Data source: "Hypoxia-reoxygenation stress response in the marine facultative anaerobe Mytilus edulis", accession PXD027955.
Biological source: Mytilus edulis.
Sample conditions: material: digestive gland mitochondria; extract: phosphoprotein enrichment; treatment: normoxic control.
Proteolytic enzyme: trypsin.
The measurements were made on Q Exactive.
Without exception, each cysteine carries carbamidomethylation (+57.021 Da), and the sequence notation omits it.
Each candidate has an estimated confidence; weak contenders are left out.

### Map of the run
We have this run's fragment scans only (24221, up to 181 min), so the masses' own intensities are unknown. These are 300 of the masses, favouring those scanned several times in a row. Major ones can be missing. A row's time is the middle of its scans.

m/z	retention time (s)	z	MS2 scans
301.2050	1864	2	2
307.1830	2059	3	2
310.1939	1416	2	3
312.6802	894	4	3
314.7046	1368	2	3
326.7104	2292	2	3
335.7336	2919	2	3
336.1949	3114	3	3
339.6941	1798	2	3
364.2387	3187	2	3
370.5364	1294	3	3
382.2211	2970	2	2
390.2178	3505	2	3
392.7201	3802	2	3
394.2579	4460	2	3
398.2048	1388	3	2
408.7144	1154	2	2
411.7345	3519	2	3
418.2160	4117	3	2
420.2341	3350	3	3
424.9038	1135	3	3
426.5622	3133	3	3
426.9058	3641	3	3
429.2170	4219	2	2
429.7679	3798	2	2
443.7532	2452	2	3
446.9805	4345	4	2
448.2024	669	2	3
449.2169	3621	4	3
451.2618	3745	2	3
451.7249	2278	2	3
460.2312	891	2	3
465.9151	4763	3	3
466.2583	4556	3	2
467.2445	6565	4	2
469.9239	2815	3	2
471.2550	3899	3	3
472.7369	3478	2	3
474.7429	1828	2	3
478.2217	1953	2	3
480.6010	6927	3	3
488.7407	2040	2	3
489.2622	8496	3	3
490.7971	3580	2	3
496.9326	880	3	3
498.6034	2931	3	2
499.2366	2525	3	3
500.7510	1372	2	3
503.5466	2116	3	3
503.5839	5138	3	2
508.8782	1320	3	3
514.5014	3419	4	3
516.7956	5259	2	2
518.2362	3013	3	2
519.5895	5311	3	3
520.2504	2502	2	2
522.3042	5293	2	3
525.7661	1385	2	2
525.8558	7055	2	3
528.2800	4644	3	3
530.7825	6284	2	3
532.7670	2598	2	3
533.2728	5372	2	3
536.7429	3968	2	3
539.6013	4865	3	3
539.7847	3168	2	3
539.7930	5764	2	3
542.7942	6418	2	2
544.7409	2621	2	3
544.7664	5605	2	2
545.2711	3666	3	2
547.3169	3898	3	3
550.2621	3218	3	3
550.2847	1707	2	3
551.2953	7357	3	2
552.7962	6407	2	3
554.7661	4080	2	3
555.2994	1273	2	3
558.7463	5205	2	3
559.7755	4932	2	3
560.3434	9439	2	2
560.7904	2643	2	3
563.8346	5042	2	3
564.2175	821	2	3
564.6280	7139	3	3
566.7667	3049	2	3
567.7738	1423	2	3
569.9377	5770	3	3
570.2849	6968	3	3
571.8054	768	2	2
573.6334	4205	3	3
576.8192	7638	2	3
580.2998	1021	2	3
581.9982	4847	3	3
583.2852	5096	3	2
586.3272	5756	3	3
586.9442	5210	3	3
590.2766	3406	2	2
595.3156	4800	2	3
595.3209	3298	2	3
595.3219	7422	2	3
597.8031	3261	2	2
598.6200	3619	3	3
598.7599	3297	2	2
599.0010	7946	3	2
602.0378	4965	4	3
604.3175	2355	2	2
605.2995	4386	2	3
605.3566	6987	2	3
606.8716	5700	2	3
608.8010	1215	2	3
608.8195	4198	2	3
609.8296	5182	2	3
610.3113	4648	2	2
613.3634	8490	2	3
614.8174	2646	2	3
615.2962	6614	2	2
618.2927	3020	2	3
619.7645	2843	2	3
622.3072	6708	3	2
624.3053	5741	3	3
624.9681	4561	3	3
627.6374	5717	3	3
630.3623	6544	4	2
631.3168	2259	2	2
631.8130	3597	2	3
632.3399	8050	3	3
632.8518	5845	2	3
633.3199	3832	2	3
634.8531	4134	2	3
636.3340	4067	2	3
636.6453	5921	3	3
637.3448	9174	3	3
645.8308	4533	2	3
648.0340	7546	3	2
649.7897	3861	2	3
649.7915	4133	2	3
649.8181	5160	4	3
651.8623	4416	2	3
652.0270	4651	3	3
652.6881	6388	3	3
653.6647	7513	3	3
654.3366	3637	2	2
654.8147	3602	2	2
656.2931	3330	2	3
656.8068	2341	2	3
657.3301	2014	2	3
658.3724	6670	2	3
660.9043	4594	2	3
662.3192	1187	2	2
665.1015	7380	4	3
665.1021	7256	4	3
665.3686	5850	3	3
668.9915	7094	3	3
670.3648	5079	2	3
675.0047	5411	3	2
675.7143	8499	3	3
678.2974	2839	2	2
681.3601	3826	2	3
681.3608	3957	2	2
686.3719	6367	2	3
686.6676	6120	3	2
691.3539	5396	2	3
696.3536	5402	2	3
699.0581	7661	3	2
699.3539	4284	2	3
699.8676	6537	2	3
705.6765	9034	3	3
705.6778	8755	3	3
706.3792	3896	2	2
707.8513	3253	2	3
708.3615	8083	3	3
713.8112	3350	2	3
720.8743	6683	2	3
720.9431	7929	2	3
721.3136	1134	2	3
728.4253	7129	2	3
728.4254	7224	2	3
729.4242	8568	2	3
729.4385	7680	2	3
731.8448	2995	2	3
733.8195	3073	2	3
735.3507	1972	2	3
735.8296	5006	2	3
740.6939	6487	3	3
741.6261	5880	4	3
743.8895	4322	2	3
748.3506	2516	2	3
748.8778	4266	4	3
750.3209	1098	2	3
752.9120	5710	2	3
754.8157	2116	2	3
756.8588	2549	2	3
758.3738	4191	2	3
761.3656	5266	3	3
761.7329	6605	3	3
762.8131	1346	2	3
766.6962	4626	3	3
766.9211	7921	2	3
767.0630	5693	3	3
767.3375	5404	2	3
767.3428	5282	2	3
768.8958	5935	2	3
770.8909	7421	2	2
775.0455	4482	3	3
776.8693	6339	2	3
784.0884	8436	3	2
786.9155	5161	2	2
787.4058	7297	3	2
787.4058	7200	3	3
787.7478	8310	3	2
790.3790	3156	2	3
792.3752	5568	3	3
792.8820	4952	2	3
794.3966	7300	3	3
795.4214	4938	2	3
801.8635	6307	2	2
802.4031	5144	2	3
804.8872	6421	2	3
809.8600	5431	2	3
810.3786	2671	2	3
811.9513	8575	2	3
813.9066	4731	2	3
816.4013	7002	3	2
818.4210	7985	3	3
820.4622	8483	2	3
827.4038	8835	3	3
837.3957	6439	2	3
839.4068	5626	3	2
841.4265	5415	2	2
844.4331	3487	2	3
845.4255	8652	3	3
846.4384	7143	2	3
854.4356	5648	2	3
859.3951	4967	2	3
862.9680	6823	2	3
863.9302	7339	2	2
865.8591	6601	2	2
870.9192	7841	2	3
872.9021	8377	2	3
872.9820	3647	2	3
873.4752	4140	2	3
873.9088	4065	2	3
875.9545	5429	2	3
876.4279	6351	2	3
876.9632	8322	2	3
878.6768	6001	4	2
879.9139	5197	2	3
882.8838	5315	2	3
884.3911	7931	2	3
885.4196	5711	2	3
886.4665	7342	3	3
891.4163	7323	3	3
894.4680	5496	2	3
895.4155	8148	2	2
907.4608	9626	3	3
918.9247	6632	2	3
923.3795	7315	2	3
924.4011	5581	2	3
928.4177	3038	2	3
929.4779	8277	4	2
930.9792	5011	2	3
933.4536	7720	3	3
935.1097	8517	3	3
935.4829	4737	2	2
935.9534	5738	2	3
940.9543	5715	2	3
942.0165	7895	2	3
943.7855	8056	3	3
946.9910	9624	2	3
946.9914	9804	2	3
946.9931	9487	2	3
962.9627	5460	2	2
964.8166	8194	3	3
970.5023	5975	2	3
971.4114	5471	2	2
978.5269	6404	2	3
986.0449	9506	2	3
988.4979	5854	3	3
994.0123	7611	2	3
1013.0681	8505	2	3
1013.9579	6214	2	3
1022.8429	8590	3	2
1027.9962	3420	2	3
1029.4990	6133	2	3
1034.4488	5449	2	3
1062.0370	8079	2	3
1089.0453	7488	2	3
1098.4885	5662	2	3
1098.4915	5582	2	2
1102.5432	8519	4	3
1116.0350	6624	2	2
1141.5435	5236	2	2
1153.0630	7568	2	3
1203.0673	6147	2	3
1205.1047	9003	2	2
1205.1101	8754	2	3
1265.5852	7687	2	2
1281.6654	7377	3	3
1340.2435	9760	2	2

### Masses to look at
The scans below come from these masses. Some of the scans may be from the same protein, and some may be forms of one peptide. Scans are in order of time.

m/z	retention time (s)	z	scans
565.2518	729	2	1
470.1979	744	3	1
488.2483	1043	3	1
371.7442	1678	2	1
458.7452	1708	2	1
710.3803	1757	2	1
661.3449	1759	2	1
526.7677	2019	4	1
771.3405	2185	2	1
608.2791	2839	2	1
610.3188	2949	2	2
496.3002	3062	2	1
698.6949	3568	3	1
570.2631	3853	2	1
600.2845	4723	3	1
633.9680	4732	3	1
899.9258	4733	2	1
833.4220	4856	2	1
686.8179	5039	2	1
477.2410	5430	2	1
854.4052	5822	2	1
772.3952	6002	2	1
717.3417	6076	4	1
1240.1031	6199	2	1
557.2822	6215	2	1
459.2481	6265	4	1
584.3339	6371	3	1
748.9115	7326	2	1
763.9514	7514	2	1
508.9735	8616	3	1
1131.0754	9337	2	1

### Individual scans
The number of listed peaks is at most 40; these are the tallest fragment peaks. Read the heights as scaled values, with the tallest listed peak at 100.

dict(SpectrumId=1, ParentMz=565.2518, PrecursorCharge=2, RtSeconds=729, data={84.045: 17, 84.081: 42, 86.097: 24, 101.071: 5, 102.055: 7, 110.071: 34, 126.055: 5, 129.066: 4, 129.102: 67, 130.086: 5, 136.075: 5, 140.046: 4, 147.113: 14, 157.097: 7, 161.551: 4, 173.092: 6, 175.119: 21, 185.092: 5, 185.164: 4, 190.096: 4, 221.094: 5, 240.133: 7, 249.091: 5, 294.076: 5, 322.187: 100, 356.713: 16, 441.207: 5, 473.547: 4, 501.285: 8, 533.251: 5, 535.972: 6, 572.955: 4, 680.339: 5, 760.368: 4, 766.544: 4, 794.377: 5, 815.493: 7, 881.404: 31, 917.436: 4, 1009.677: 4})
Fragment assignments:
y2+ 322.187
K-NH3 immonium 84.081
y7+ 881.404
y1+ 175.119
y5+ 680.339
b2-CH4SO+ 185.092
y6+ 794.377
y7++ 441.207
b2+ 249.091
precursor-CH4SO++ 533.251
a2+ 221.094
Likeliest peptide: M(ox)TSNDKDFR, 0.99
Source protein: CAND1 (MEDL_44298, A0A8S3TDR3)

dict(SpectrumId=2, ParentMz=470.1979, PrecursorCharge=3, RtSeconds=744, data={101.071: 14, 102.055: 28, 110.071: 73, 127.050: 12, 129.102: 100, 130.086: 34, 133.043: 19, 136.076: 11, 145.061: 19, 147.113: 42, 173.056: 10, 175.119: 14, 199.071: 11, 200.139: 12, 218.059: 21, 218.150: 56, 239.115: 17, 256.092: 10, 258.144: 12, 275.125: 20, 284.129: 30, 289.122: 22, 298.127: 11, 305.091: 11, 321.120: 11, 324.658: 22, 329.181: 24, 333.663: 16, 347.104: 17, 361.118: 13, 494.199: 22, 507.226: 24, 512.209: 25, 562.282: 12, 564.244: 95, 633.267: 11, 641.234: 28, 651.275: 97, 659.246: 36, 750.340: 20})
Fragment assignments:
y1-H2O+ 129.102
y6+ 651.275
y5+ 564.244
H immonium 110.071
y2+ 218.150
y1+ 147.113
b6+ 659.246
y1-NH3+ 130.086
b6-H2O+ 641.234
E immonium 102.055
b5+ 512.209
y3-H2O+ 329.181
y4+ 507.226
b5-H2O+ 494.199
int GC 218.059
y7+ 750.340
C(cam) immonium 133.043
a2+ 145.061
int GCE 347.104
int TH 239.115
int CEA 361.118
y2-H2O+ 200.139
b6-H2O++ 321.120
y6-H2O+ 633.267
int SGC 305.091
b2+ 173.056
b3-H2O+ 256.092
Likeliest peptide: DGTHTM(ox)VSGCEAK, 0.99
Source protein: LMAN2 (MEDL_34638, A0A8S3SWR3)

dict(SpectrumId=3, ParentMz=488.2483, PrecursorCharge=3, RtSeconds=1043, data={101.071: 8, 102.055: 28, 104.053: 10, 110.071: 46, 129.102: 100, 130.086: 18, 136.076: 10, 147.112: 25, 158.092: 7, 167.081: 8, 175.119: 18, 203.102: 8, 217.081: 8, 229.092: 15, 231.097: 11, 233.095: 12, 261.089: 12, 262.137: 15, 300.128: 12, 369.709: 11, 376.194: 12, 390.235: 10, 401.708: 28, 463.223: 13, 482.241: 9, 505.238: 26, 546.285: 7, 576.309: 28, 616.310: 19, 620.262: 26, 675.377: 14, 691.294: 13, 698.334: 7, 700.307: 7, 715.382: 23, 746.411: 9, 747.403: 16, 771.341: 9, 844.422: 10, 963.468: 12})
Fragment assignments:
y1-H2O+ 129.102
a1+ 102.055
y1+ 147.112
y1-NH3+ 130.086
y6+ 747.403
y2+ 262.137
y8+ 963.468
a2+ 231.097
y3+ 390.235
y8++ 482.241
b6-H2O+ 698.334
y9++ 546.285
Likeliest peptide: EEIKSEEEVKDK, 0.99
Source protein: Protrudin (MEDL_33191, A0A8S3SFP8)

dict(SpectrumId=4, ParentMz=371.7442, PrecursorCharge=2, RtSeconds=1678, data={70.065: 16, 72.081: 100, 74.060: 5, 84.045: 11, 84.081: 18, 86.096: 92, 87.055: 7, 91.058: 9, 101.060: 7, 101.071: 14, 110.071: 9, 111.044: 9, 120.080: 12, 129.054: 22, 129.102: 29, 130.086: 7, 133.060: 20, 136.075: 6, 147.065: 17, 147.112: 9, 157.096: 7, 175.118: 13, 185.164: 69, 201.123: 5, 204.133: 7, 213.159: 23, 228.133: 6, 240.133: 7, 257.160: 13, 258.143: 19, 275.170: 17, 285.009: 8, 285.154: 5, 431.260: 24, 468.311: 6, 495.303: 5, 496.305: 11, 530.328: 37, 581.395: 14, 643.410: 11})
Fragment assignments:
V immonium 72.081
L/I immonium 86.096
a2+ 185.164
y5+ 530.328
y1-H2O+ 129.102
y4+ 431.260
b2+ 213.159
y2-NH3+ 258.143
K-NH3 immonium 84.081
y2+ 275.170
Q immonium 101.071
y2-H2O+ 257.160
Q-NH3 immonium 84.045
y6+ 643.410
y1+ 147.112
int VG 157.096
y1-NH3+ 130.086
int VQ 228.133
b5+ 468.311
int GVQ 285.154
Likeliest peptide: VLVGVQK, 0.99
Source protein: V-type proton ATPase subunit a (MEDL_43983, A0A8S3TBN6)

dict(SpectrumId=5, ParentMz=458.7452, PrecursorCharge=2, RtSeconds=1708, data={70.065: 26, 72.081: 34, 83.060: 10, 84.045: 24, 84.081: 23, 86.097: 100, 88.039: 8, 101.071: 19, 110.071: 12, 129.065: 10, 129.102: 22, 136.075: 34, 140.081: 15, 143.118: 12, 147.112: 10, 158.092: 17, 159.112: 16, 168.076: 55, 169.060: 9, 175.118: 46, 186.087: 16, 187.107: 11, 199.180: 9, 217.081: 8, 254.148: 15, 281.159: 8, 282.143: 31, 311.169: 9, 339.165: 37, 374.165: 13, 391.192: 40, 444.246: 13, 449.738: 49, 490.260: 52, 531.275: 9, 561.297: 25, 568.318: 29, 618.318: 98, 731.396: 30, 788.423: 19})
Fragment assignments:
L/I immonium 86.097
y6+ 618.318
b2-H2O+ 168.076
y4+ 490.260
precursor-H2O++ 449.738
y1+ 175.118
y3+ 391.192
b4-NH3+ 339.165
V immonium 72.081
b3-NH3+ 282.143
y7+ 731.396
y5+ 561.297
E-H2O immonium 84.045
a1+ 101.071
y8+ 788.423
a2+ 158.092
int VS-CO 159.112
b2+ 186.087
y3-NH3+ 374.165
int VS 187.107
int GA 129.065
b2-NH3+ 169.060
b3-H2O+ 281.159
int SE 217.081
Likeliest peptide: QGLGAVSER, 0.99
Source protein: V-type proton ATPase subunit a (MEDL_43983, A0A8S3TBN6)

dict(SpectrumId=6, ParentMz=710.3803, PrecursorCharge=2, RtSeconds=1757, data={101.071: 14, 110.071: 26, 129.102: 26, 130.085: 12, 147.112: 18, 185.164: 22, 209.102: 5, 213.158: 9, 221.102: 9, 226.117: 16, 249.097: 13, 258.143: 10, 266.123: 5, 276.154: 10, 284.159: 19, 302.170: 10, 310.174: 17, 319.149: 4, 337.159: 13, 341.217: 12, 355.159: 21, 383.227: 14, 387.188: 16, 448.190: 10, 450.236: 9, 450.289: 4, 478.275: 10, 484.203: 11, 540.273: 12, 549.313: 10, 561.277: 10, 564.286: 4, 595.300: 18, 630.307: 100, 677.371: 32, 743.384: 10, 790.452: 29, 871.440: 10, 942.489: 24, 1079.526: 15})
Fragment assignments:
y5+ 630.307
b6+ 677.371
b7+ 790.452
H immonium 110.071
y1-H2O+ 129.102
y8+ 942.489
a2+ 185.164
int PQE 355.159
y1+ 147.112
y10-H2O++ 595.300
y3-H2O+ 387.188
int PQ 226.117
y9+ 1079.526
Q immonium 101.071
int QHA 337.159
y9++ 540.273
b3+ 341.217
y1-NH3+ 130.085
int PQEE 484.203
b4+ 478.275
y2-H2O+ 258.143
y6+ 743.384
b5+ 549.313
y2+ 276.154
y7+ 871.440
b2+ 213.158
int HA 209.102
int QH 266.123
b10-NH3++ 564.286
Likeliest peptide: LVQHAQIPQEEK, 0.99
Source protein: STXBP1 (MEDL_53419, A0A8S3UIT7)

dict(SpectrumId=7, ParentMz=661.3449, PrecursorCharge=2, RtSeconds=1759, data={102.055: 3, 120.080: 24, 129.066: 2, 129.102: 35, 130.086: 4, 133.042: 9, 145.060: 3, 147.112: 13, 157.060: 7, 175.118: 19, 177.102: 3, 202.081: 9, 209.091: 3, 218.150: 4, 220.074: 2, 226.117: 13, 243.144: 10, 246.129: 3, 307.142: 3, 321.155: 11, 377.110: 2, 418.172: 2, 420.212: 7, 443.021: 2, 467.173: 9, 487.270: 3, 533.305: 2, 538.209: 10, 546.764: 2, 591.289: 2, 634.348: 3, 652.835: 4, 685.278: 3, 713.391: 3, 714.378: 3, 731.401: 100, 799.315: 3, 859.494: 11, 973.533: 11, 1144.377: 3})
Fragment assignments:
y7+ 731.401
F immonium 120.080
y1+ 175.118
y9+ 973.533
y8+ 859.494
int NK 243.144
b3+ 202.081
precursor-NH3++ 652.835
y6+ 634.348
b2+ 145.060
y7-H2O+ 713.391
y9++ 487.270
y7-NH3+ 714.378
y5+ 533.305
b6+ 591.289
Likeliest peptide: SGGFNKPTISSAR, 0.99
Source protein: STXBP1 (MEDL_53419, A0A8S3UIT7)

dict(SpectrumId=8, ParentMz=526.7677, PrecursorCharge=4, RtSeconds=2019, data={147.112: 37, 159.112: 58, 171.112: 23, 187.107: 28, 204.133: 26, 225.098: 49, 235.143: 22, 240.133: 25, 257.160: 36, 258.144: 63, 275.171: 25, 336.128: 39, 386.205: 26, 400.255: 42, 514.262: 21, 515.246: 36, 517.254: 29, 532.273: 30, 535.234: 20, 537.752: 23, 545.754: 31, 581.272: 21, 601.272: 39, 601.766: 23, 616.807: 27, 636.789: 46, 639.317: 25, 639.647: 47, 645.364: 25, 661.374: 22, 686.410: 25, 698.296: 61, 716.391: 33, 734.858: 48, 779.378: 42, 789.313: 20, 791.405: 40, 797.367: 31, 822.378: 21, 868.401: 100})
Fragment assignments:
y2-NH3+ 258.144
y12++ 734.858
y13++ 791.405
y1+ 147.112
y2-H2O+ 257.160
y4-NH3+ 515.246
y6+ 716.391
y4+ 532.273
b4+ 386.205
y2+ 275.171
b2+ 171.112
y4-H2O+ 514.262
Likeliest peptide: GLQSHISDREHQAIQEQK, 0.99
Source protein: VPS26 (MEDL_38990, A0A8S3SWG4)

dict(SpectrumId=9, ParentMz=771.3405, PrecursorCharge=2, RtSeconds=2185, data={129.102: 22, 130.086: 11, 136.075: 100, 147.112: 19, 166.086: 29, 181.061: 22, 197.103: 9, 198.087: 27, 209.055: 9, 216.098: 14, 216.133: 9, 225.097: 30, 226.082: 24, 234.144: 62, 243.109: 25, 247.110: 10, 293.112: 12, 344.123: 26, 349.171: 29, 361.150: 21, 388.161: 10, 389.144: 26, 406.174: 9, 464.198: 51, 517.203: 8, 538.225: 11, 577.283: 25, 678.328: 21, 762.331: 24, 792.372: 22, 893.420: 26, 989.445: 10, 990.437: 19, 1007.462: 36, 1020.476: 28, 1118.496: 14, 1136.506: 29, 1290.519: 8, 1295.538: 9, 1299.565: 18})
Fragment assignments:
Y immonium 136.075
y2+ 234.144
y4+ 464.198
y9+ 1007.462
b2-H2O+ 225.097
y10+ 1136.506
y3+ 349.171
int NT-H2O 198.087
y8+ 893.420
b3-NH3+ 389.144
b2+ 243.109
y5+ 577.283
b2-NH3+ 226.082
precursor-H2O++ 762.331
y1-H2O+ 129.102
y7+ 792.372
y6+ 678.328
y1+ 147.112
y9-NH3+ 990.437
y11+ 1299.565
int NT 216.098
y10-H2O+ 1118.496
int YE 293.112
y1-NH3+ 130.086
y9-H2O+ 989.445
b3-H2O+ 388.161
y2-H2O+ 216.133
b3+ 406.174
b11-H2O+ 1290.519
b4-H2O+ 517.203
Likeliest peptide: QNYENTNTIDDSK, 0.99
Source protein: PCSK5 (MEDL_40056, A0A8S3SZZ6)

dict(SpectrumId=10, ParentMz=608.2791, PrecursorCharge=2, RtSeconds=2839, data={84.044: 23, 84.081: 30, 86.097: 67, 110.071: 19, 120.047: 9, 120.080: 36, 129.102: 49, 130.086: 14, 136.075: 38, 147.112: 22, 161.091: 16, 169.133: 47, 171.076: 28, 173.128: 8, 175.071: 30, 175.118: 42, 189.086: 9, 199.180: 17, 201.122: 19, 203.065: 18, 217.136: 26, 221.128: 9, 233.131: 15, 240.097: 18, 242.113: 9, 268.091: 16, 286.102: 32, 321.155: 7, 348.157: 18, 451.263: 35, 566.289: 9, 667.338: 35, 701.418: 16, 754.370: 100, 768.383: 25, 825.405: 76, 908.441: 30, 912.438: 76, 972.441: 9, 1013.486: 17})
Fragment assignments:
y6+ 754.370
y7+ 825.405
y8+ 912.438
L/I immonium 86.097
y1+ 175.118
Y immonium 136.075
y3+ 451.263
y5+ 667.338
b3-H2O+ 286.102
a2+ 175.071
int ST-H2O 171.076
b2+ 203.065
y9+ 1013.486
int ST-CO 161.091
y4+ 566.289
int ST 189.086
y2-NH3+ 321.155
Likeliest peptide: DSTSASTDIYR, 0.99
Source protein: Beta-glucuronidase (MEDL_20161, A0A8S3RL32)

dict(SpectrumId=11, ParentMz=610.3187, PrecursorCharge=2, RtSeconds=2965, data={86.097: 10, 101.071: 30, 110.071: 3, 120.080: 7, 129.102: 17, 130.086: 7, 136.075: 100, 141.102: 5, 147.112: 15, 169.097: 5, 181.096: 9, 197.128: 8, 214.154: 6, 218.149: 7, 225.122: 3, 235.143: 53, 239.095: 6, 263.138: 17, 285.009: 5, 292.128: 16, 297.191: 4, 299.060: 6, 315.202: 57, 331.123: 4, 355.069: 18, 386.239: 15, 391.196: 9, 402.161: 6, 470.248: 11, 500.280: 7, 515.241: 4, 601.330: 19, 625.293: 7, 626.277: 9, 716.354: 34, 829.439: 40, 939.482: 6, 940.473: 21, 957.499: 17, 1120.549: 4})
Fragment assignments:
Y immonium 136.075
y3+ 315.202
a2+ 235.143
y8+ 829.439
y7+ 716.354
Q immonium 101.071
y9-NH3+ 940.473
y6+ 601.330
y1-H2O+ 129.102
y9+ 957.499
b2+ 263.138
int YQ 292.128
y1+ 147.112
y4+ 386.239
y9-H2O++ 470.248
L/I immonium 86.097
b3+ 391.196
y5+ 500.280
y1-NH3+ 130.086
y2+ 218.149
int DTNA 402.161
y9-H2O+ 939.482
int AP 169.097
int AP-CO 141.102
y3-H2O+ 297.191
int DTN 331.123
Likeliest peptide: VYQLDTNAPAK, 0.99
Source protein: LMAN2 (MEDL_34638, A0A8S3SWR3)

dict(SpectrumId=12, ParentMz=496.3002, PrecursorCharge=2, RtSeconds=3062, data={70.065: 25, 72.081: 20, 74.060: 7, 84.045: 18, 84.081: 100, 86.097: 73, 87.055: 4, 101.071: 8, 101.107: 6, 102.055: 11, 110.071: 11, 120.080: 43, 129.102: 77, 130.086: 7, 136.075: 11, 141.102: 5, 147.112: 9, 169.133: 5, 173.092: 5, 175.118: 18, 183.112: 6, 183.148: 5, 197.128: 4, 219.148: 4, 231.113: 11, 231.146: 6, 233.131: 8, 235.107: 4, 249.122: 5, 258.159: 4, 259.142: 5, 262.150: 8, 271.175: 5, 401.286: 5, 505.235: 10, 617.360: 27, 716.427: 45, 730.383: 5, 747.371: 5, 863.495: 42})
Fragment assignments:
K-NH3 immonium 84.081
L/I immonium 86.097
y6+ 716.427
F immonium 120.080
y7+ 863.495
y5+ 617.360
V immonium 72.081
y1+ 175.118
E-H2O immonium 84.045
E immonium 102.055
a1+ 101.107
b2-NH3+ 259.142
y3+ 401.286
y2-NH3+ 271.175
b2-H2O+ 258.159
Likeliest peptide: KFVSEILR, 0.99
Source protein: V-type proton ATPase subunit a (MEDL_43983, A0A8S3TBN6)

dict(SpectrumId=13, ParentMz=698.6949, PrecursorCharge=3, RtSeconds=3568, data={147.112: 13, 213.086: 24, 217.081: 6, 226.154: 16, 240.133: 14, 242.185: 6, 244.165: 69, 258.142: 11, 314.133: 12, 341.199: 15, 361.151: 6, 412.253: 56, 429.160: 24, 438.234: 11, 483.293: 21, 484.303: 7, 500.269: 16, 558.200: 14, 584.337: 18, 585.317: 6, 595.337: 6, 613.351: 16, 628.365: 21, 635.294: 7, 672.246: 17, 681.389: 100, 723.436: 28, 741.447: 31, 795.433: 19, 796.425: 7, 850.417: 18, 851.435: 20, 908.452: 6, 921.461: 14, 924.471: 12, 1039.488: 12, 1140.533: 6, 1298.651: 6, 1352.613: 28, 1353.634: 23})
Fragment assignments:
y7+ 681.389
y2+ 244.165
y4+ 412.253
b6+ 741.447
b6-H2O+ 723.436
y13+ 1352.613
int PDTD 429.160
int PD 213.086
b5+ 628.365
y5+ 483.293
y8+ 795.433
y6+ 584.337
int PDTDEN 672.246
y2-H2O+ 226.154
b4+ 500.269
y7++ 341.199
int PDTDE 558.200
b2-H2O+ 240.133
y1+ 147.112
y9+ 924.471
y10+ 1039.488
int PDT 314.133
b2+ 258.142
int PTAPA 438.234
b11+ 1298.651
int DT 217.081
int LK 242.185
y11+ 1140.533
Likeliest peptide: KEELKIPDTDENPTAPAPK selected as M+1, 0.99
Source protein: V-type proton ATPase subunit a (MEDL_43983, A0A8S3TBN6)

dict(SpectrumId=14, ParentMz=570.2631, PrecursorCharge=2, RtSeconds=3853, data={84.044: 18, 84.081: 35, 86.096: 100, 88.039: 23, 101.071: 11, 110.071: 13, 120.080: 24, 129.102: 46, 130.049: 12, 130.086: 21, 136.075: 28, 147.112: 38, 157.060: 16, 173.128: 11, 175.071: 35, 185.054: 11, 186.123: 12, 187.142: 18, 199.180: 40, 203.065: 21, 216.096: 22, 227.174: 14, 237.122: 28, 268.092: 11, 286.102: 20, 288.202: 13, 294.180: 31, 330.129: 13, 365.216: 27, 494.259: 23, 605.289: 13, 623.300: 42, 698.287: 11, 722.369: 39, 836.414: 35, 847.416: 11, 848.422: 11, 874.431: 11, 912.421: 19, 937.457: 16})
Fragment assignments:
y1-H2O+ 129.102
y5+ 623.300
y6+ 722.369
y1+ 147.112
K-NH3 immonium 84.081
a2+ 175.071
y7+ 836.414
y2+ 294.180
y3+ 365.216
F immonium 120.080
a1+ 88.039
y4+ 494.259
int TN 216.096
b2+ 203.065
y1-NH3+ 130.086
b3-H2O+ 286.102
E-H2O immonium 84.044
y8+ 937.457
y5-H2O+ 605.289
int EEA 330.129
b2-H2O+ 185.054
Likeliest peptide: DSTNVEEAFK, 0.99
Source protein: small monomeric GTPase (MEDL_65875, A0A8S3VE28)

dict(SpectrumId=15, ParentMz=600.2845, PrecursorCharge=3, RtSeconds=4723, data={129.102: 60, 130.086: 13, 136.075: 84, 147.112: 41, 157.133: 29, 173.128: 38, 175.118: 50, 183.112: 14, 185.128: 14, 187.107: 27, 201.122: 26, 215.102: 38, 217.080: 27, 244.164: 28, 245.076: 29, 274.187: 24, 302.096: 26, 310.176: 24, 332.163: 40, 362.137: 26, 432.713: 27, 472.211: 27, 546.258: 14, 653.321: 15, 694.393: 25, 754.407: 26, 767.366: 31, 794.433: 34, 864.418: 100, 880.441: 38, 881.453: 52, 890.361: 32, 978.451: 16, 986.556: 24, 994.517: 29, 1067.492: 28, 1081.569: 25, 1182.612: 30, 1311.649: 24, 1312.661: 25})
Fragment assignments:
y7+ 864.418
Y immonium 136.075
y1-H2O+ 129.102
y1+ 147.112
b3+ 332.163
y6+ 767.366
a2+ 157.133
y7++ 432.713
int M(ox)VD 362.137
y2+ 310.176
y5+ 653.321
b2+ 185.128
b5+ 546.258
y1-NH3+ 130.086
Likeliest peptide: ALM(ox)VDFQNPNNTQYK, 0.99
Source protein: STXBP1 (MEDL_53419, A0A8S3UIT7)

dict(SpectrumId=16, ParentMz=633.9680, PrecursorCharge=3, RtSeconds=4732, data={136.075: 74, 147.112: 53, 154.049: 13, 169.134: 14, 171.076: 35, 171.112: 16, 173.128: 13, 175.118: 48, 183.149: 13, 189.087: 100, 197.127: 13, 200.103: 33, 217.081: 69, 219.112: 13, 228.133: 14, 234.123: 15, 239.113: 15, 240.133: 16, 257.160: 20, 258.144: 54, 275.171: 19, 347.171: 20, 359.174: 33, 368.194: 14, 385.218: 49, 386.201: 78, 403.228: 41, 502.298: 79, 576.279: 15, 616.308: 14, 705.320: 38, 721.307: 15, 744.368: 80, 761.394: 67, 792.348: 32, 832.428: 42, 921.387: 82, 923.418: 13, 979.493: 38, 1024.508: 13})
Fragment assignments:
a2+ 189.087
b8+ 921.387
y6-NH3+ 744.368
y4+ 502.298
y3-NH3+ 386.201
b2+ 217.081
y6+ 761.394
y2-NH3+ 258.144
y1+ 147.112
y3-H2O+ 385.218
y7+ 832.428
y3+ 403.228
y8+ 979.493
int QMV 359.174
int AQ 200.103
b7+ 792.348
y2-H2O+ 257.160
int FAQ 347.171
y2+ 275.171
b6+ 721.307
int VQ 228.133
y5-NH3+ 616.308
int FA 219.112
Likeliest peptide: SEFDKNAEFAQMVQQK, 0.99
Source protein: STXBP1 (MEDL_53419, A0A8S3UIT7)

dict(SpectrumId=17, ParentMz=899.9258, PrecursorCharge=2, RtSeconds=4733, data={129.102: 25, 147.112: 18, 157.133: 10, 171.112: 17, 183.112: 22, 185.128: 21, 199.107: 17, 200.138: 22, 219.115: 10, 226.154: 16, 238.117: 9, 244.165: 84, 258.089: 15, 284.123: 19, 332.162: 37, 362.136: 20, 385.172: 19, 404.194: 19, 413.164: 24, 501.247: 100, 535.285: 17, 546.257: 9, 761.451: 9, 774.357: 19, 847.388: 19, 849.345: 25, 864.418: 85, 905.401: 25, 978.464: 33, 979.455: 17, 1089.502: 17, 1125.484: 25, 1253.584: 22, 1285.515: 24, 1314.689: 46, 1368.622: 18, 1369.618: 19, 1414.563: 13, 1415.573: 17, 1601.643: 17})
Same neutral mass as scan 15, at another charge and at about the same time. Recurring here: that scan's b2+, b3+, b5+, y1+ and y7+.
Fragment assignments:
y7+ 864.418
b3+ 332.162
y8+ 978.464
y1-H2O+ 129.102
y10+ 1253.584
b2+ 185.128
int M(ox)VD 362.136
y11+ isotope 1369.618
y7-NH3+ 847.388
y1+ 147.112
y11+ 1368.622
y9-NH3+ 1089.502
a2+ 157.133
b5+ 546.257
Likeliest peptide: ALM(ox)VDFQNPNNTQYK, 0.99
Source protein: STXBP1 (MEDL_53419, A0A8S3UIT7)

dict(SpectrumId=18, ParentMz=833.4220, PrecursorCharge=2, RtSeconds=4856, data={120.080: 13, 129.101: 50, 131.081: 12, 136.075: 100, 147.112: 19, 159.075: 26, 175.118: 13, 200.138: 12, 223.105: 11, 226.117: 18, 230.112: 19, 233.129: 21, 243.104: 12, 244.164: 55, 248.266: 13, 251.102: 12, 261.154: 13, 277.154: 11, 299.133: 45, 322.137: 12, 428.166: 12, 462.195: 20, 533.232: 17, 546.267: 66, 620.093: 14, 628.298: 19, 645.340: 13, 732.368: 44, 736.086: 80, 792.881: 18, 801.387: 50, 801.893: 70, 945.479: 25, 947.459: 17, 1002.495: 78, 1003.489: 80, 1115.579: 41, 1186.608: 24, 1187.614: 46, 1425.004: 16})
Fragment assignments:
Y immonium 136.075
b11-H2O+ 1003.489
y10+ 1002.495
y5+ 546.267
y2+ 244.164
y1-H2O+ 129.101
b4-H2O+ 299.133
y7+ 732.368
y11+ 1115.579
b2+ 159.075
y9+ 945.479
y12+ 1186.608
b5-H2O+ 462.195
b3+ 230.112
y1+ 147.112
y6-NH3+ 628.298
b6-H2O+ 533.232
y6+ 645.340
a2+ 131.081
int ASY 322.137
int SY 251.102
int SY-CO 223.105
Likeliest peptide: SAASYALGNVSVGNMPK, 0.90
Source protein: CAND1 (MEDL_44298, A0A8S3TDR3)

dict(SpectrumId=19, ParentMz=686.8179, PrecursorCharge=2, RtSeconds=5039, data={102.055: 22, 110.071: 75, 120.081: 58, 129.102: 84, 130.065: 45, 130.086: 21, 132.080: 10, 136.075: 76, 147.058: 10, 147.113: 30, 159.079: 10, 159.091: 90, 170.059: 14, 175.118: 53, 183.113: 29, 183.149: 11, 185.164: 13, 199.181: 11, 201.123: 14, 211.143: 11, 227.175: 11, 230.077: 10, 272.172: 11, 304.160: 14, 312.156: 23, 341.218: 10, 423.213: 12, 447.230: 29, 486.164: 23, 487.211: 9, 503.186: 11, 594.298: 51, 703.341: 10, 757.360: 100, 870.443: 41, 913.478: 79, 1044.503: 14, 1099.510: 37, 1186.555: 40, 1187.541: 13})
Fragment assignments:
y6+ 757.360
W immonium 159.091
Y immonium 136.075
F immonium 120.081
y1+ 175.118
y5+ 594.298
y7+ 870.443
y10+ 1186.555
y9+ 1099.510
y4+ 447.230
b4-NH3+ 486.164
b4+ 503.186
int ND 230.077
Likeliest peptide: WSNDIYFGSQR, 0.99
Source protein: ALOX5 (MEDL_18743, A0A8S3RGS5)

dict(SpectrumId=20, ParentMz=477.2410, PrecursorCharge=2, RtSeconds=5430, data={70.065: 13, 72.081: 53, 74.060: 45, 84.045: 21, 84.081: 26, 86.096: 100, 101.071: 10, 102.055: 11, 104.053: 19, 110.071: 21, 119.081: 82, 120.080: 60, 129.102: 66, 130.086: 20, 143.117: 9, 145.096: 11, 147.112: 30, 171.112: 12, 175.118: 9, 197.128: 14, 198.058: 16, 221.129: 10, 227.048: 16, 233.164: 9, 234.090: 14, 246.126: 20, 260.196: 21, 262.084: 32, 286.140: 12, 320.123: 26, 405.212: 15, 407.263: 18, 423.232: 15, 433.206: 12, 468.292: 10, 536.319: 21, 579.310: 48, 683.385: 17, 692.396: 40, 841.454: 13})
Fragment assignments:
L/I immonium 86.096
y1-H2O+ 129.102
F immonium 120.080
y5+ 579.310
a1+ 74.060
y6+ 692.396
b2+ 262.084
y1+ 147.112
K-NH3 immonium 84.081
int GDF 320.123
y2+ 260.196
y1-NH3+ 130.086
y3+ 407.263
a2+ 234.090
int IGDF 433.206
int IGD 286.140
Likeliest peptide: TCIGDFLK, 0.99
Source protein: CAND1 (MEDL_44298, A0A8S3TDR3)
Likely interfering peptide: LGTFLFTR, 2+, precursor 477.77. Ions: b2+ 171.112, y1+ 175.118, y3+ 423.232, y4+ 536.319, y5+ 683.385, y7+ 841.454

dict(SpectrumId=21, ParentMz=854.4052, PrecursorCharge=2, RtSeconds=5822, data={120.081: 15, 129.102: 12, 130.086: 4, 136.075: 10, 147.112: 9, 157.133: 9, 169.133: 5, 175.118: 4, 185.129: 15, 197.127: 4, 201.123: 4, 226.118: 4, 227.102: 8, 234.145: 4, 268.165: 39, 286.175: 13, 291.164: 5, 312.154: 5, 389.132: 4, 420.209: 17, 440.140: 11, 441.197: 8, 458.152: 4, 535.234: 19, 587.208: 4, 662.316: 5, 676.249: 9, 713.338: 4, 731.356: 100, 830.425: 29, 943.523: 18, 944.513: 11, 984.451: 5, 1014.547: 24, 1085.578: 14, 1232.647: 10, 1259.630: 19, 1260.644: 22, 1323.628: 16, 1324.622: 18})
Fragment assignments:
y7+ 731.356
y8+ 830.425
y10+ 1014.547
y5+ 535.234
y4+ 420.209
int AI 185.129
F immonium 120.081
y11+ 1085.578
y1-H2O+ 129.102
y12+ 1232.647
y1+ 147.112
b7-H2O+ 676.249
int AI-CO 157.133
int PVDE 441.197
int PVD 312.154
y3+ 291.164
int VP-CO 169.133
b4+ 389.132
int VP 197.127
y2+ 234.145
y7-H2O+ 713.338
b5-H2O+ 458.152
y1-NH3+ 130.086
Likeliest peptide: ESDGSFAAIVPVDEGSK, 0.99
Source protein: GRIN (MEDL_47377, A0A8S3TM85)

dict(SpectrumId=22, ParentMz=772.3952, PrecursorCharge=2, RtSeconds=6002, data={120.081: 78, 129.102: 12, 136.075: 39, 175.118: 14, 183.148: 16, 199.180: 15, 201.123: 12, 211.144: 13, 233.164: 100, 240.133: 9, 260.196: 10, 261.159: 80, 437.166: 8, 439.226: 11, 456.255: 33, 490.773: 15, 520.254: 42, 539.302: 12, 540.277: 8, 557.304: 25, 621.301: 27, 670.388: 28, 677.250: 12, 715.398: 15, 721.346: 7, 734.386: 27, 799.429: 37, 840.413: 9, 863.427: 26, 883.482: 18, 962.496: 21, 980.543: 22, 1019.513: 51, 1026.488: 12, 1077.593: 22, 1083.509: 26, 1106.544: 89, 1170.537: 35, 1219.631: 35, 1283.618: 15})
Fragment assignments:
a2+ 233.164
y10-CH4SO+ 1106.544
b2+ 261.159
F immonium 120.081
y9-CH4SO+ 1019.513
y4+ 520.254
Y immonium 136.075
y7-CH4SO+ 799.429
y10+ 1170.537
y11-CH4SO+ 1219.631
y4-CH4SO+ 456.255
y6-CH4SO+ 670.388
y6+ 734.386
y5+ 621.301
y9+ 1083.509
y7+ 863.427
y5-CH4SO+ 557.304
y8-CH4SO+ 962.496
y11+ 1283.618
y1+ 175.118
int LS 201.123
y8+ 1026.488
int SGYE 437.166
Likeliest peptide: LFLSGYELTPTM(ox)R, 0.99
Source protein: VPS26 (MEDL_38990, A0A8S3SWG4)

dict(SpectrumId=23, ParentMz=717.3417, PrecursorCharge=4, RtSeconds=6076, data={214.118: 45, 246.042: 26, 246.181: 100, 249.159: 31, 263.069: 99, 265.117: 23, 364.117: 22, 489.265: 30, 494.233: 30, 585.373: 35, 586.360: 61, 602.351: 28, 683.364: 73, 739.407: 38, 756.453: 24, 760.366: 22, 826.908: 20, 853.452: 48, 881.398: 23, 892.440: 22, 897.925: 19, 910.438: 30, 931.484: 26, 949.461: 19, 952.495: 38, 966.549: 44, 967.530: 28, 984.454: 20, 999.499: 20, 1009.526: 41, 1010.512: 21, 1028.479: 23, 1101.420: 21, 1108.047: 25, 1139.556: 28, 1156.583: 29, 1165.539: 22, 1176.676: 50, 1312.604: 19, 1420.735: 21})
Fragment assignments: no assignments
Likeliest peptide: not identified

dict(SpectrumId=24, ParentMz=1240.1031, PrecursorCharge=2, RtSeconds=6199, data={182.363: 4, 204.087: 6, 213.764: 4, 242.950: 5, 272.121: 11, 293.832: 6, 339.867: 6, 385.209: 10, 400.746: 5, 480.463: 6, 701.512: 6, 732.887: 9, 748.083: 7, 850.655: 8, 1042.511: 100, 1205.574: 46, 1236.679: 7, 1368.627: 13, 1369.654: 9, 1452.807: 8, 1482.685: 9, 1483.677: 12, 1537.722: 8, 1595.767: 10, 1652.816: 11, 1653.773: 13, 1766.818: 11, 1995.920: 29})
Fragment assignments:
y9+ 1042.511
y10+ 1205.574
y17+ 1995.920
y11+ 1368.627
y12+ isotope 1483.677
y14+ 1652.816
y15+ 1766.818
b3+ 272.121
b4+ 385.209
y13+ 1595.767
y12+ 1482.685
Likeliest peptide: GDVLVTQNGLNYYPGENVEIER, 0.90
Source protein: RP-L27 (MEDL_9869, A0A8S3QHF5)

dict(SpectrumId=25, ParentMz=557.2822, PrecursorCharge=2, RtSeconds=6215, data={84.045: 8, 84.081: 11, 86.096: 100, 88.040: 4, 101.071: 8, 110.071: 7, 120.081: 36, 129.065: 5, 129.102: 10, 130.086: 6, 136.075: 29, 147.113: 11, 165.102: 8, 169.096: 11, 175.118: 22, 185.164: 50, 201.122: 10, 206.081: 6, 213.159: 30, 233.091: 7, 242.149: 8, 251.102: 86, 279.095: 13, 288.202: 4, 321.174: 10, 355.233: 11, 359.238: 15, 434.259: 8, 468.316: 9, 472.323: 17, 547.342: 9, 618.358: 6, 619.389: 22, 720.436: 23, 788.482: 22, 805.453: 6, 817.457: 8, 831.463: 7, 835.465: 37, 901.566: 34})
Fragment assignments:
L/I immonium 86.096
a2+ 251.102
y7+ 835.465
F immonium 120.081
Y immonium 136.075
y6+ 720.436
y1+ 175.118
y5+ 619.389
y4+ 472.323
y3+ 359.238
b2+ 279.095
y7-H2O+ 817.457
a1+ 88.040
y2+ 288.202
Likeliest peptide: DYDTFIAIR, 0.99
Source protein: LMAN2 (MEDL_34638, A0A8S3SWR3)
Likely interfering peptide: IVLGAILLSSK, 2+, precursor 557.37. Ions: y1+ 147.113, b2+ 213.159, y3+ 321.174, y4+ 434.259, y5+ 547.342, y8+ 788.482, y9+ 901.566

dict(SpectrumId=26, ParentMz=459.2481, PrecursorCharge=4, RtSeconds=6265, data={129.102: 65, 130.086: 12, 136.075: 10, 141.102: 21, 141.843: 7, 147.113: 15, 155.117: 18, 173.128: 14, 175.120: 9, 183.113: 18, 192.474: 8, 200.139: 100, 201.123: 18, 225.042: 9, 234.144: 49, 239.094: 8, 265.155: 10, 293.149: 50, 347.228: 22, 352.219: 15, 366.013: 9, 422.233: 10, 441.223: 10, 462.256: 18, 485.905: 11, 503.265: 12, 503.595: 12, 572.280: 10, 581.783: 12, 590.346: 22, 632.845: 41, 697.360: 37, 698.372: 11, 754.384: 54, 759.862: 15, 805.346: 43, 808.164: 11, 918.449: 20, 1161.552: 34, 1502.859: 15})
Fragment assignments:
a2+ 200.139
y1-H2O+ 129.102
y12++ 754.384
y2+ 234.144
y10++ 632.845
y11++ 697.360
y3+ 347.228
y5+ 590.346
y4+ 462.256
int IS 201.123
int IS-H2O 183.113
y1+ 147.113
y6++ 352.219
int IS-CO 173.128
y12+++ isotope 503.595
y1-NH3+ 130.086
y12+++ 503.265
y10+++ 422.233
Likeliest peptide: NIVNEFREELKDISK, 0.99
Source protein: ALOX5 (MEDL_18743, A0A8S3RGS5)

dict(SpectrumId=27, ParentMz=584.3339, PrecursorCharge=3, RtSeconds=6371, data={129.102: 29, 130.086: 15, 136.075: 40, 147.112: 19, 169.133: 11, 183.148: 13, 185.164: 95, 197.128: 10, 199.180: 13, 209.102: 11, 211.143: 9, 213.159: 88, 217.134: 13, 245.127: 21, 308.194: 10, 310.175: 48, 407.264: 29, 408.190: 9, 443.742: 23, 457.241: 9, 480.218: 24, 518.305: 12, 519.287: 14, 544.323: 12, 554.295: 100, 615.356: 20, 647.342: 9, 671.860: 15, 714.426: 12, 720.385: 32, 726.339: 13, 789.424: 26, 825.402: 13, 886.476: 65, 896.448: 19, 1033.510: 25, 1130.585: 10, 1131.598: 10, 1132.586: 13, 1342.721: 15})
Fragment assignments:
y4+ 554.295
a2+ 185.164
b2+ 213.159
y2+ 310.175
Y immonium 136.075
y13++ 720.385
y1-H2O+ 129.102
int LVPP 407.264
y9+ 1033.510
int PF 245.127
int PPIVHA 615.356
y1+ 147.112
y8+ 896.448
y12++ 671.860
y12+ 1342.721
y1-NH3+ 130.086
int PF-CO 217.134
y6+ 726.339
y10+ 1132.586
int PI-CO 183.148
y7+ 825.402
int PPIVH 544.323
int PIVHA 518.305
int VP-CO 169.133
int HA 209.102
int PPI 308.194
int VP 197.128
int PI 211.143
int PFY 408.190
y3+ 457.241
Likeliest peptide: VLVPPIVHAVGDPFYK, 0.99
Source protein: CAND1 (MEDL_44298, A0A8S3TDR3)

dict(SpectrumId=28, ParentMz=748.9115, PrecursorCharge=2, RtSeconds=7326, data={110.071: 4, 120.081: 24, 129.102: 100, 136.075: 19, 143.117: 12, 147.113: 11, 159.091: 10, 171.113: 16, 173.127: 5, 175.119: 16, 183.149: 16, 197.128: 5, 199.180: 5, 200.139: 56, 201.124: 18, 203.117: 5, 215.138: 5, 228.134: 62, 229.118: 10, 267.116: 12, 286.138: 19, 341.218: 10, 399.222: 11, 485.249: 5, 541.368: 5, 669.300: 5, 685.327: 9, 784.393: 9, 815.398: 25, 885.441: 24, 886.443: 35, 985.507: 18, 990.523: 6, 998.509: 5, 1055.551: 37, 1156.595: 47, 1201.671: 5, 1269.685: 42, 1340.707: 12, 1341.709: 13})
Fragment assignments:
y1-H2O+ 129.102
y8+ 886.443
y7+ 815.398
b3+ 286.138
y9+ 985.507
b2+ 171.113
a2+ 143.117
b4+ 399.222
y1+ 147.113
W immonium 159.091
int PNGWVD 669.300
Likeliest peptide: GLDLLVAPNGWVDK, 0.99
Source protein: ALOX5 (MEDL_18743, A0A8S3RGS5)

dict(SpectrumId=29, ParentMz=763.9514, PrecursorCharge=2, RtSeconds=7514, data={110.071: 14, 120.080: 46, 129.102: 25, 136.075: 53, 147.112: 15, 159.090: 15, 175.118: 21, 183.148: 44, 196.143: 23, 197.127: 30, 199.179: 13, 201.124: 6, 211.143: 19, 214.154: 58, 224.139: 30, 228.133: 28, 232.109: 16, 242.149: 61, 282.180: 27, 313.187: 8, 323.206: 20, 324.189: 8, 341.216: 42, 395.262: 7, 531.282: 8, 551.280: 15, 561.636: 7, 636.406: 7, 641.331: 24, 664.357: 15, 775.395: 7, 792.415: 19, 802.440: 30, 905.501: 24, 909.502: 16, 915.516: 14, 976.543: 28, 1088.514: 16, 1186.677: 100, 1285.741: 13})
Fragment assignments:
y10+ 1186.677
b2+ 242.149
a2+ 214.154
F immonium 120.080
int PI-CO 183.148
b3+ 341.216
int VP 197.127
b2-H2O+ 224.139
y8+ 976.543
int PIA 282.180
y1-H2O+ 129.102
y7+ 905.501
b3-H2O+ 323.206
int PI 211.143
y6+ 792.415
y5+ 664.357
y1+ 147.112
y4+ 551.280
y11+ 1285.741
b3-NH3+ 324.189
int AIQ 313.187
y6-NH3+ 775.395
int PIAIQL 636.406
int PIAI 395.262
Likeliest peptide: QLVPIAIQLFQEK, 0.99
Source protein: ALOX5 (MEDL_18743, A0A8S3RGS5)

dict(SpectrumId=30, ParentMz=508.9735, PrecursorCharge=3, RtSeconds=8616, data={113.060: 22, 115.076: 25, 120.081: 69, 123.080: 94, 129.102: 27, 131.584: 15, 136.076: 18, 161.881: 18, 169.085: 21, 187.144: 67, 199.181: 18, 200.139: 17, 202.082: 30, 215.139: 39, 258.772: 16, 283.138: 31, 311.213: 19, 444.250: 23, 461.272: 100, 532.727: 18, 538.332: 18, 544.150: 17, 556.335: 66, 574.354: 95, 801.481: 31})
Fragment assignments:
y4+ 461.272
y5+ 574.354
a2+ 187.144
b5+ 556.335
b2+ 215.139
y7+ 801.481
int PAN 283.138
int SN 202.082
y1-H2O+ 129.102
y4-NH3+ 444.250
Likeliest peptide: LTLIDPANLLSNLK, 0.90
Source protein: CAND1 (MEDL_44298, A0A8S3TDR3)

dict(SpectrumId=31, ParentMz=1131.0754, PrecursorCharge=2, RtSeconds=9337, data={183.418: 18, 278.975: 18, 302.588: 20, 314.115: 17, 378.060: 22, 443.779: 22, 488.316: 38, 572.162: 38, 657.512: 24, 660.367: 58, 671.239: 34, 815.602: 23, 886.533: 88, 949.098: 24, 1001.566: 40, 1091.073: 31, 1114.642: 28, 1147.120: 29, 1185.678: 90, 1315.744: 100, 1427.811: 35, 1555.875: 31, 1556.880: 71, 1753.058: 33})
Fragment assignments:
y11+ 1185.678
y8+ 886.533
y6+ 660.367
y9+ 1001.566
y4+ 488.316
y13+ 1427.811
y14+ 1555.875
y10+ 1114.642
Likeliest peptide: QEDM(ox)SVQLEALDILGDLLSR, 0.90
Source protein: CAND1 (MEDL_44298, A0A8S3TDR3)

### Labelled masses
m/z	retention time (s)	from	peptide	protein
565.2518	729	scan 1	M(ox)TSNDKDFR	CAND1 (A0A8S3TDR3)
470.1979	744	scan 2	DGTHTM(ox)VSGCEAK	LMAN2 (A0A8S3SWR3)
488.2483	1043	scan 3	EEIKSEEEVKDK	Protrudin (A0A8S3SFP8)
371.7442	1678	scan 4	VLVGVQK	V-type proton ATPase subunit a (A0A8S3TBN6)
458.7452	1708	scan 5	QGLGAVSER	V-type proton ATPase subunit a (A0A8S3TBN6)
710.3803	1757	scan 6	LVQHAQIPQEEK	STXBP1 (A0A8S3UIT7)
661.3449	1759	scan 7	SGGFNKPTISSAR	STXBP1 (A0A8S3UIT7)
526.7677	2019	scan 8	GLQSHISDREHQAIQEQK	VPS26 (A0A8S3SWG4)
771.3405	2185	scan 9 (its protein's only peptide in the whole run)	QNYENTNTIDDSK	PCSK5 (A0A8S3SZZ6) (rests on one peptide)
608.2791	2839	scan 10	DSTSASTDIYR	Beta-glucuronidase (A0A8S3RL32)
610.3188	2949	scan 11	VYQLDTNAPAK	LMAN2 (A0A8S3SWR3)
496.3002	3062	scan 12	KFVSEILR	V-type proton ATPase subunit a (A0A8S3TBN6)
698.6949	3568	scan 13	KEELKIPDTDENPTAPAPK selected as M+1	V-type proton ATPase subunit a (A0A8S3TBN6)
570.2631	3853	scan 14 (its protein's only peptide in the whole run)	DSTNVEEAFK	small monomeric GTPase (A0A8S3VE28) (rests on one peptide)
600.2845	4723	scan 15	ALM(ox)VDFQNPNNTQYK	STXBP1 (A0A8S3UIT7)
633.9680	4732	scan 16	SEFDKNAEFAQMVQQK	STXBP1 (A0A8S3UIT7)
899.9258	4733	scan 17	ALM(ox)VDFQNPNNTQYK	STXBP1 (A0A8S3UIT7)
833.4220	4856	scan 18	SAASYALGNVSVGNMPK	CAND1 (A0A8S3TDR3)
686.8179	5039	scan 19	WSNDIYFGSQR	ALOX5 (A0A8S3RGS5)
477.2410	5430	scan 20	TCIGDFLK	CAND1 (A0A8S3TDR3)
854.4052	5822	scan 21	ESDGSFAAIVPVDEGSK	GRIN (A0A8S3TM85)
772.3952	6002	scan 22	LFLSGYELTPTM(ox)R	VPS26 (A0A8S3SWG4)
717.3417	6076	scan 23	unknown	-
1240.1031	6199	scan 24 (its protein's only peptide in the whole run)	GDVLVTQNGLNYYPGENVEIER	RP-L27 (A0A8S3QHF5) (rests on one peptide)
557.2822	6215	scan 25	DYDTFIAIR	LMAN2 (A0A8S3SWR3)
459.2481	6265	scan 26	NIVNEFREELKDISK	ALOX5 (A0A8S3RGS5)
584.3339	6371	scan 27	VLVPPIVHAVGDPFYK	CAND1 (A0A8S3TDR3)
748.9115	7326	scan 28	GLDLLVAPNGWVDK	ALOX5 (A0A8S3RGS5)
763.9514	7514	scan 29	QLVPIAIQLFQEK	ALOX5 (A0A8S3RGS5)
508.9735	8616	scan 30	LTLIDPANLLSNLK	CAND1 (A0A8S3TDR3)
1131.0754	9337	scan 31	QEDM(ox)SVQLEALDILGDLLSR	CAND1 (A0A8S3TDR3)

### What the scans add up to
- Scans 1, 18, 20, 27, 30 and 31: 6 peptides of CAND1 (MEDL_44298, A0A8S3TDR3). These scans cover residues 15-23, 143-162, 516-531, 877-893, 966-979 and 1014-1021 of its 1240 residues.
- Scans 2, 11 and 25: 3 peptides of LMAN2 (MEDL_34638, A0A8S3SWR3). These scans cover residues 173-185, 190-198 and 253-263 of its 333 residues.
- Scans 4, 5, 12 and 13: 4 peptides of V-type proton ATPase subunit a (MEDL_43983, A0A8S3TBN6). These scans cover residues 51-58, 75-93, 283-289 and 675-683 of its 715 residues.
- Scans 6, 7, 15, 16 and 17: 4 peptides of STXBP1 (MEDL_53419, A0A8S3UIT7). These scans cover residues 83-97, 190-205, 429-440 and 515-527 of its 596 residues.
- Scans 8 and 22: 2 peptides of VPS26 (MEDL_38990, A0A8S3SWG4). These scans cover residues 255-267 and 320-337 of its 373 residues.
- Scans 19, 26, 28 and 29: 4 peptides of ALOX5 (MEDL_18743, A0A8S3RGS5). These scans cover residues 85-95, 174-186, 265-278 and 489-503 of its 530 residues.